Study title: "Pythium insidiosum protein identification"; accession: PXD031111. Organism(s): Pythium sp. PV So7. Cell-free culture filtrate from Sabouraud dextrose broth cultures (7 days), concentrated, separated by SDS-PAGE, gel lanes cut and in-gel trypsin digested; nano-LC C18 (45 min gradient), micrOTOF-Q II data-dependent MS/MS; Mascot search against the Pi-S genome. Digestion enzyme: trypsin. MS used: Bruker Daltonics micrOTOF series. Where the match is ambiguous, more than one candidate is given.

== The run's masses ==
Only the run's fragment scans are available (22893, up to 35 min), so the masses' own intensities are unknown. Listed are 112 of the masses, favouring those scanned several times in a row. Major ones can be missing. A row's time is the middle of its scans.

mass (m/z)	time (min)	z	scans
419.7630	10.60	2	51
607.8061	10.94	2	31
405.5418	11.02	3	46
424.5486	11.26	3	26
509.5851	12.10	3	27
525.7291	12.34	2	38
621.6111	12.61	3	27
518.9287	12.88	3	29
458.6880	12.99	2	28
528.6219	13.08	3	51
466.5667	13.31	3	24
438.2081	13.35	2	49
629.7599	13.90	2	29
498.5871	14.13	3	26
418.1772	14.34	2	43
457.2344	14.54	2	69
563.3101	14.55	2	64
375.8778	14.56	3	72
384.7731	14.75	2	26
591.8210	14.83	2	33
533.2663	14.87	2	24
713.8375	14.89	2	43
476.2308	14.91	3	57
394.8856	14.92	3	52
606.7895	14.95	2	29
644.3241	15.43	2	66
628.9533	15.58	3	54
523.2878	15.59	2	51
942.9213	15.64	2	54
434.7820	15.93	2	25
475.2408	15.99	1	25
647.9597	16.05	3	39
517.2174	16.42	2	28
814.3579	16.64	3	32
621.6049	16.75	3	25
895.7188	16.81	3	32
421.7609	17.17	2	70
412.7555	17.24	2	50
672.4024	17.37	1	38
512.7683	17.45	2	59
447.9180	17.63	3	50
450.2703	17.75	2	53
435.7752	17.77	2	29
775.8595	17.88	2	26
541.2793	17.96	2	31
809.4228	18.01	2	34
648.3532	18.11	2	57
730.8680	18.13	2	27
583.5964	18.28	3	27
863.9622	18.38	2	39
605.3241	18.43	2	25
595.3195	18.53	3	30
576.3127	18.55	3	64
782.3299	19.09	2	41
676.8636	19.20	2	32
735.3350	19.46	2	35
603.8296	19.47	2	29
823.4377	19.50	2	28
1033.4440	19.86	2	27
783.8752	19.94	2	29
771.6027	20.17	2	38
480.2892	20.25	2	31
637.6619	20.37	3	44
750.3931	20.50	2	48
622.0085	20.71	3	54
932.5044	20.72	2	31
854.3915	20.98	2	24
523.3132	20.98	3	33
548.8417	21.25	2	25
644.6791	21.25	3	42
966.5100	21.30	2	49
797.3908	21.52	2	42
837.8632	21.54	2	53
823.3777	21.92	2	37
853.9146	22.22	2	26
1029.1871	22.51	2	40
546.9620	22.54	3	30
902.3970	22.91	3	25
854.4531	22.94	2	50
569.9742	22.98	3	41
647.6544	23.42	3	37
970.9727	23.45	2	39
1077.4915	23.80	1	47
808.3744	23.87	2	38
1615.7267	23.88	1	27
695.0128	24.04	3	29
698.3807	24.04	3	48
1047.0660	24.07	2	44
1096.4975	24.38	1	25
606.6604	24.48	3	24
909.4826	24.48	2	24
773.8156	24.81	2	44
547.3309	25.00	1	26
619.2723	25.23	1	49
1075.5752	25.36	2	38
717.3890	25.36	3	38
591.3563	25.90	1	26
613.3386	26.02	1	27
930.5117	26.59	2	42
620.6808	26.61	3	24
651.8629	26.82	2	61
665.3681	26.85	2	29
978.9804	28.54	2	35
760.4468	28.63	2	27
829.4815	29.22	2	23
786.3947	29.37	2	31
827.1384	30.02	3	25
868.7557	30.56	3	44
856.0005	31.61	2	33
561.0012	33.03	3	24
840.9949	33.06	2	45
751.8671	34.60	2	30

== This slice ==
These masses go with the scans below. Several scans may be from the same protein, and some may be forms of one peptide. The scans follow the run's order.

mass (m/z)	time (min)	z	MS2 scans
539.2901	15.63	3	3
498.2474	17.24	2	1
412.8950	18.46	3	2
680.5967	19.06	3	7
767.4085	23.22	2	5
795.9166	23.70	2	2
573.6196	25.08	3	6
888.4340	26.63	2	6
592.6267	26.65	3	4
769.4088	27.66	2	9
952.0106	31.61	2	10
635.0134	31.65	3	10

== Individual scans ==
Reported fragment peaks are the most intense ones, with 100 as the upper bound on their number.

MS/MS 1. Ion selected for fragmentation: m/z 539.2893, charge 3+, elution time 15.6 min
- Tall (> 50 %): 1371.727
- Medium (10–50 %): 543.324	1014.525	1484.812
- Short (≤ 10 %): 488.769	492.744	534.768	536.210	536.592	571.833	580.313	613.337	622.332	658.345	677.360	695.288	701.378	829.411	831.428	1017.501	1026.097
Peak labels: 492.74 is b(10)-H2O++ | 543.32 is y(5)+ | 613.34 is y(12)-H2O++ | 622.33 is y(12)++ | 677.36 is y(14)-H2O++ | 1014.53 is y(10)+ | 1371.73 is y(14)+ | 1484.81 is y(15)+
Best hit: MLGATKPSESAPGTIR, 90%
From: Nucleoside diphosphate kinase (P43SY_001536, A0AAD5M1Z1, Pythium insidiosum)

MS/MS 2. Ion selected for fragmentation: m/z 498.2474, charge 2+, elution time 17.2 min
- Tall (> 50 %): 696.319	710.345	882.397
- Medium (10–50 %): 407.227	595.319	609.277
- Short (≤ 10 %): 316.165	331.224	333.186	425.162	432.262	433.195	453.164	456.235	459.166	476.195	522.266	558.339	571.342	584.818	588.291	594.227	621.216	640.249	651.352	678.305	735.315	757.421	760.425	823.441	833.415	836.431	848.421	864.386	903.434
Peak labels: 407.23 is y(3)+ | 678.31 is y(6)-H2O+ | 696.32 is y(6)+ | 864.39 is y(7)-H2O+ | 882.40 is y(7)+
Best hit: IWSSDYPK, 99%
From: Alpha-amylase (Poli38472_009036, A0A8K1CJT6, Pythium oligandrum)

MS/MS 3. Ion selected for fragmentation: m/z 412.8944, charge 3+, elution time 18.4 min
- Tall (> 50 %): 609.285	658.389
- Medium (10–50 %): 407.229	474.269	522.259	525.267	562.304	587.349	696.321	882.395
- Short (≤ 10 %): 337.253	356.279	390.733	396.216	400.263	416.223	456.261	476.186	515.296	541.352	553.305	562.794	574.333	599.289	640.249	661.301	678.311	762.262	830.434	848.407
Against scan 2, this peptide measures about 241.18 Da heavier. The peaks in common include scan 2's y(3)+, y(6)+ and y(7)+.
Peak labels: 407.23 is y(3)+ | 515.30 is internal-KIWS | 522.26 is y(4)+ | 541.35 is b(4)+ | 609.29 is y(5)+ | 678.31 is y(6)-H2O+ | 696.32 is y(6)+ | 830.43 is b(7)+ | 882.40 is y(7)+
Best hit: LKIWSSDYPK, 99%
From: Alpha-amylase (Poli38472_009036, A0A8K1CJT6, Pythium oligandrum)

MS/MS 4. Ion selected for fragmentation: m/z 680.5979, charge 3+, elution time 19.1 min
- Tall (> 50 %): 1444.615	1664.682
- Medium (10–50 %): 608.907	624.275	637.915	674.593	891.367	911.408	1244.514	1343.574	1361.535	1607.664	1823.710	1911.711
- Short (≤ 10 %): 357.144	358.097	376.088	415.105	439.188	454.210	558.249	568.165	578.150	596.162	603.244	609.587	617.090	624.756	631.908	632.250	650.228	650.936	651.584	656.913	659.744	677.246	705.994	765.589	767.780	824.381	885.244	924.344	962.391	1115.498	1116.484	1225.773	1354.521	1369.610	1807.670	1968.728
Peak labels: no ion series assigned
Best hit: no peptide assigned

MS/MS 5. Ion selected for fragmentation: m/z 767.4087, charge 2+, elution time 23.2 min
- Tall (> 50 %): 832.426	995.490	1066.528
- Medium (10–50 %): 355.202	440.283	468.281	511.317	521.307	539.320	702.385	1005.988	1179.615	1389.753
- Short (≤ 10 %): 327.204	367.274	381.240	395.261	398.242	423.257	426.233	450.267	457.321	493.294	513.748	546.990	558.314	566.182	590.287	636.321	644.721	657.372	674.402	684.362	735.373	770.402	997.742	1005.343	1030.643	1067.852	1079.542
Peak labels: 327.20 is a(4)+ | 355.20 is b(4)+ | 440.28 is a(5)+ | 450.27 is b(5)-H2O+ | 468.28 is b(5)+ | 521.31 is b(6)-H2O+ | 539.32 is b(6)+ | 636.32 is y(5)+ | 684.36 is b(7)-H2O+ | 702.39 is b(7)+ | 735.37 is y(6)+ | 832.43 is y(7)+ | 995.49 is y(8)+ | 1066.53 is y(9)+ | 1179.62 is y(10)+ | 1389.75 is y(12)+
Best hit: SGPILAYPVNEFAR, 99%
From: Pyrroline-5-carboxylate reductase catalytic N-terminal domain-containing protein (Poli38472_006038, A0A8K1CTV0, Pythium oligandrum)

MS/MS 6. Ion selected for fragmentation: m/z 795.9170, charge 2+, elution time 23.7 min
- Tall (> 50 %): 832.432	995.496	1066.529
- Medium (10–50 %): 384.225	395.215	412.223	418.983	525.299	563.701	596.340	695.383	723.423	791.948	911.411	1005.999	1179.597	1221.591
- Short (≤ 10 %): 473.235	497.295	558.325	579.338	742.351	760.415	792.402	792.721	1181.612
Peak labels: 384.23 is a(4)+ | 412.22 is b(4)+ | 525.30 is b(5)+ | 558.33 is internal-PILAY | 596.34 is b(6)+ | 695.38 is y(12)++ | 832.43 is y(7)+ | 995.50 is y(8)+ | 1066.53 is y(9)+ | 1179.60 is y(10)+
Best hit: [Carbamidomethyl]-SGPILAYPVNEFAR, 35%
From: Pyrroline-5-carboxylate reductase catalytic N-terminal domain-containing protein (Poli38472_006038, A0A8K1CTV0, Pythium oligandrum), if the peptide is right

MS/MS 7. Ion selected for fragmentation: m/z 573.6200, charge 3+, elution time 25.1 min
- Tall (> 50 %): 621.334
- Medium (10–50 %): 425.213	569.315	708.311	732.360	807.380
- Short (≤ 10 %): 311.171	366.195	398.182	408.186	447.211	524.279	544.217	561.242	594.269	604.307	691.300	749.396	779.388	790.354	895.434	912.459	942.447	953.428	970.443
Peak labels: 311.17 is y(5)++ | 366.20 is y(6)-H2O++ | 398.18 is b(3)+ | 408.19 is y(3)-NH3+ | 425.21 is y(3)+ | 524.28 is y(4)+ | 544.22 is b(4)-NH3+ | 561.24 is b(4)+ | 594.27 is internal-PWYF | 604.31 is y(5)-NH3+ | 621.33 is y(5)+ | 708.31 is b(5)+ | 732.36 is y(6)-NH3+ | 749.40 is y(6)+ | 779.39 is a(6)+ | 790.35 is b(6)-NH3+ | 807.38 is b(6)+ | 895.43 is y(7)-NH3+ | 912.46 is y(7)+ | 942.45 is a(7)+ | 970.44 is b(7)+
Best hit: NPWYFVYQPVSYR, 99%
From: Alpha-amylase (Poli38472_009036, A0A8K1CJT6, Pythium oligandrum)

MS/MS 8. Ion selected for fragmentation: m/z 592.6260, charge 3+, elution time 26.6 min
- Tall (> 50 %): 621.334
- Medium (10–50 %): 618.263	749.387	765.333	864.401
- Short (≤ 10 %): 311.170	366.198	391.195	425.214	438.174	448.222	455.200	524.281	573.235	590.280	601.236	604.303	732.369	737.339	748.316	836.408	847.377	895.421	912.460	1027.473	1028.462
Compared with scan 7, this peptide measures about 57.02 Da heavier. The peaks in common include that scan's y(3)+, y(4)+, y(5)+, y(5)++, y(6)+ and y(7)+. Moved by the same mass: scan 7's b(3)+ to 455.20, b(4)+ to 618.26, b(5)+ to 765.33, b(6)+ to 864.40, b(7)+ to 1027.47.
Peak labels: 311.17 is y(5)++ | 366.20 is y(6)-H2O++ | 391.20 is internal-VYQ | 425.21 is y(3)+ | 438.17 is b(3)-NH3+ | 448.22 is y(7)-NH3++ | 455.20 is b(3)+ | 524.28 is y(4)+ | 601.24 is b(4)-NH3+ | 604.30 is y(5)-NH3+ | 618.26 is b(4)+ | 621.33 is y(5)+ | 732.37 is y(6)-NH3+ | 737.34 is a(5)+ | 748.32 is b(5)-NH3+ | 749.39 is y(6)+ | 765.33 is b(5)+ | 836.41 is a(6)+ | 847.38 is b(6)-NH3+ | 864.40 is b(6)+ | 895.42 is y(7)-NH3+ | 912.46 is y(7)+ | 1027.47 is b(7)+
Best hit: [Carbamidomethyl]-NPWYFVYQPVSYR, 65%
From: Alpha-amylase (Poli38472_009036, A0A8K1CJT6, Pythium oligandrum), if the peptide is right

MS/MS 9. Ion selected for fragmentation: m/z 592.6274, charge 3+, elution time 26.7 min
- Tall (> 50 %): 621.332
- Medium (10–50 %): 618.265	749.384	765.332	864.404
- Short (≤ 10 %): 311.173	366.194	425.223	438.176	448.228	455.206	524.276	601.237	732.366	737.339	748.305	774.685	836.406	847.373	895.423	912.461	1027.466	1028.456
Relative to scan 7, this peptide measures about 57.02 Da heavier. Shared peaks include scan 7's y(4)+, y(5)+, y(5)++, y(6)+ and y(7)+. Shifted by that mass: that scan's b(3)+ to 455.21, b(4)+ to 618.27, b(5)+ to 765.33, b(6)+ to 864.40, b(7)+ to 1027.47.
Peak labels: 311.17 is y(5)++ | 366.19 is y(6)-H2O++ | 438.18 is b(3)-NH3+ | 455.21 is b(3)+ | 524.28 is y(4)+ | 601.24 is b(4)-NH3+ | 618.27 is b(4)+ | 621.33 is y(5)+ | 732.37 is y(6)-NH3+ | 737.34 is a(5)+ | 748.31 is b(5)-NH3+ | 749.38 is y(6)+ | 765.33 is b(5)+ | 836.41 is a(6)+ | 847.37 is b(6)-NH3+ | 864.40 is b(6)+ | 895.42 is y(7)-NH3+ | 912.46 is y(7)+ | 1027.47 is b(7)+
Best hit: [Carbamidomethyl]-NPWYFVYQPVSYR, 60%
From: Alpha-amylase (Poli38472_009036, A0A8K1CJT6, Pythium oligandrum), if the peptide is right

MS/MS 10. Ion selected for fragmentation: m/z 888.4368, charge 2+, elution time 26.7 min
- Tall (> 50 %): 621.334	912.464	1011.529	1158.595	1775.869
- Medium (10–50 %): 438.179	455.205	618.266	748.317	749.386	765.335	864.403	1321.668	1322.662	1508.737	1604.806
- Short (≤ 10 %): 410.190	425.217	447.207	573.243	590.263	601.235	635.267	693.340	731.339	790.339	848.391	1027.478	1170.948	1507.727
Compared with scan 7, the neutral mass is about 57.02 Da heavier. The peaks in common include scan 7's y(3)+, y(5)+, y(6)+ and y(7)+. Moved by the same mass: scan 7's b(3)+ to 455.21, b(4)+ to 618.27, b(5)+ to 765.34, b(6)+ to 864.40, b(7)+ to 1027.48.
Peak labels: 425.22 is y(3)+ | 438.18 is b(3)-NH3+ | 447.21 is internal-PWY | 455.21 is b(3)+ | 601.24 is b(4)-NH3+ | 618.27 is b(4)+ | 621.33 is y(5)+ | 693.34 is internal-PWYFV | 748.32 is b(5)-NH3+ | 749.39 is y(6)+ | 765.34 is b(5)+ | 864.40 is b(6)+ | 912.46 is y(7)+ | 1011.53 is y(8)+ | 1027.48 is b(7)+ | 1158.60 is y(9)+ | 1321.67 is y(10)+ | 1322.66 is y(10)+ iso1 | 1507.73 is y(11)+ | 1508.74 is y(11)+ iso1 | 1604.81 is y(12)+ | 1775.87 is parent+
Best hit: [Carbamidomethyl]-NPWYFVYQPVSYR, 70%
From: Alpha-amylase (Poli38472_009036, A0A8K1CJT6, Pythium oligandrum), if the peptide is right

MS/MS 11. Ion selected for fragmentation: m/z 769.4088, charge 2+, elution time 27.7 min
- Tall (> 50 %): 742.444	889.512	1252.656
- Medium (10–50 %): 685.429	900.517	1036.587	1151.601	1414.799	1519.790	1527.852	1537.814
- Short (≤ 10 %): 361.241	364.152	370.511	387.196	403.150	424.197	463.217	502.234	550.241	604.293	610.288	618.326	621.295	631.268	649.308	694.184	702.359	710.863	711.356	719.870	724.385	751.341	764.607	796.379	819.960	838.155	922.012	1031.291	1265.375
Peak labels: 649.31 is b(5)+ | 685.43 is y(6)+ | 742.44 is y(7)+ | 796.38 is b(6)+ | 889.51 is y(8)+ | 1537.81 is parent+
Best hit: EFVLC[Carbamidomethyl]FGTNPLIK, 55%
From: Uncharacterized protein (Poli38472_003549, A0A8K1C6Q8, Pythium oligandrum), if the peptide is right

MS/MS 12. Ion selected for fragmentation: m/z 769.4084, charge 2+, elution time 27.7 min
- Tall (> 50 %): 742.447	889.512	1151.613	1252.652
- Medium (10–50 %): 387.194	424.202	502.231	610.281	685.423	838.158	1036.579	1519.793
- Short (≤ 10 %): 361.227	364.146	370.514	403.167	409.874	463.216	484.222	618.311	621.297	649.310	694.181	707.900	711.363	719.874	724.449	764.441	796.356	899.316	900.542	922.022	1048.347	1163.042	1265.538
Peak labels: 649.31 is b(5)+ | 685.42 is y(6)+ | 724.45 is y(7)-H2O+ | 742.45 is y(7)+ | 796.36 is b(6)+ | 889.51 is y(8)+
Best hit: EFVLC[Carbamidomethyl]FGTNPLIK, 50%
From: Uncharacterized protein (Poli38472_003549, A0A8K1C6Q8, Pythium oligandrum), if the peptide is right

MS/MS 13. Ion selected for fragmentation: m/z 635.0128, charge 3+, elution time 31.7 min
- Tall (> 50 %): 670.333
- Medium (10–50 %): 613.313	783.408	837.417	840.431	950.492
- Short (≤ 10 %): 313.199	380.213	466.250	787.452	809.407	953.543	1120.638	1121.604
Peak labels: 613.31 is y(5)+ | 670.33 is y(6)+ | 783.41 is y(7)+ | 837.42 is b(7)+ | 840.43 is y(8)+ | 950.49 is b(8)+
Best hit: IAQYFVDLLGIGFSGFR, 90%
From: Alpha-amylase (Poli38472_009036, A0A8K1CJT6, Pythium oligandrum)

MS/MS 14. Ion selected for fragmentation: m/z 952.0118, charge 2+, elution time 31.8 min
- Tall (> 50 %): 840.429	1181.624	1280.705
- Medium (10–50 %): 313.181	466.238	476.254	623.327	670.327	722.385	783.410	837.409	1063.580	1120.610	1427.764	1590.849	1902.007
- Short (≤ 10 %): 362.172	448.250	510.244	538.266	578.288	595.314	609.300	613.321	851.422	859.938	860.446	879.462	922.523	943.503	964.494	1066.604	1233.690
The same neutral mass as scan 13, in a different charge state and at about the same time. The peaks in common include that scan's b(7)+, y(5)+, y(6)+, y(7)+ and y(8)+.
Peak labels: 313.18 is b(3)+ | 362.17 is internal-FVD | 466.24 is y(4)+ | 476.25 is b(4)+ | 538.27 is internal-QYFV | 613.32 is y(5)+ | 623.33 is b(5)+ | 670.33 is y(6)+ | 722.39 is b(6)+ | 783.41 is y(7)+ | 837.41 is b(7)+ | 840.43 is y(8)+ | 851.42 is y(15)-NH3++ | 859.94 is y(15)++ | 860.45 is y(15)++ iso1 | 943.50 is parent-NH3++ | 1063.58 is b(9)+ | 1066.60 is y(10)+ | 1120.61 is b(10)+ | 1181.62 is y(11)+ | 1233.69 is b(11)+ | 1280.71 is y(12)+ | 1427.76 is y(13)+ | 1590.85 is y(14)+
Best hit: IAQYFVDLLGIGFSGFR, 99%
From: Alpha-amylase (Poli38472_009036, A0A8K1CJT6, Pythium oligandrum)

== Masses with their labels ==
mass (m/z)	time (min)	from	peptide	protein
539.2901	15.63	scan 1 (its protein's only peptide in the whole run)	MLGATKPSESAPGTIR	Nucleoside diphosphate kinase (A0AAD5M1Z1) (rests on one peptide)
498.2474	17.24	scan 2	IWSSDYPK	Alpha-amylase (A0A8K1CJT6)
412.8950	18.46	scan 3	LKIWSSDYPK	Alpha-amylase (A0A8K1CJT6)
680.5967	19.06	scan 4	unknown	-
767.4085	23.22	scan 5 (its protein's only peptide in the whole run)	SGPILAYPVNEFAR	Pyrroline-5-carboxylate reductase catalytic N-terminal domain-containing protein (A0A8K1CTV0) (rests on one peptide)
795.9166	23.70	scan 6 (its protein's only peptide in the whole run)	[Carbamidomethyl]-SGPILAYPVNEFAR (only a guess)	Pyrroline-5-carboxylate reductase catalytic N-terminal domain-containing protein (A0A8K1CTV0), if the peptide is right (rests on one peptide)
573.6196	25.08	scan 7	NPWYFVYQPVSYR	Alpha-amylase (A0A8K1CJT6)
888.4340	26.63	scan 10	[Carbamidomethyl]-NPWYFVYQPVSYR (uncertain)	Alpha-amylase (A0A8K1CJT6), if the peptide is right
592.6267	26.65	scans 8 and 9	[Carbamidomethyl]-NPWYFVYQPVSYR (uncertain)	Alpha-amylase (A0A8K1CJT6), if the peptide is right
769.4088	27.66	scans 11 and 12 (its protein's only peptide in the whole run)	EFVLC[Carbamidomethyl]FGTNPLIK (uncertain)	Uncharacterized protein (A0A8K1C6Q8), if the peptide is right (rests on one peptide)
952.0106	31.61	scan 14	IAQYFVDLLGIGFSGFR	Alpha-amylase (A0A8K1CJT6)
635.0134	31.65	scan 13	IAQYFVDLLGIGFSGFR	Alpha-amylase (A0A8K1CJT6)

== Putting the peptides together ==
- Scans 2, 3, 7, 13 and 14: 4 peptides of Alpha-amylase (Poli38472_009036, A0A8K1CJT6, Pythium oligandrum). These scans cover residues 475-487, 622-638 and 715-724 of its 889 residues. Scans 8, 9 and 10 may belong here too.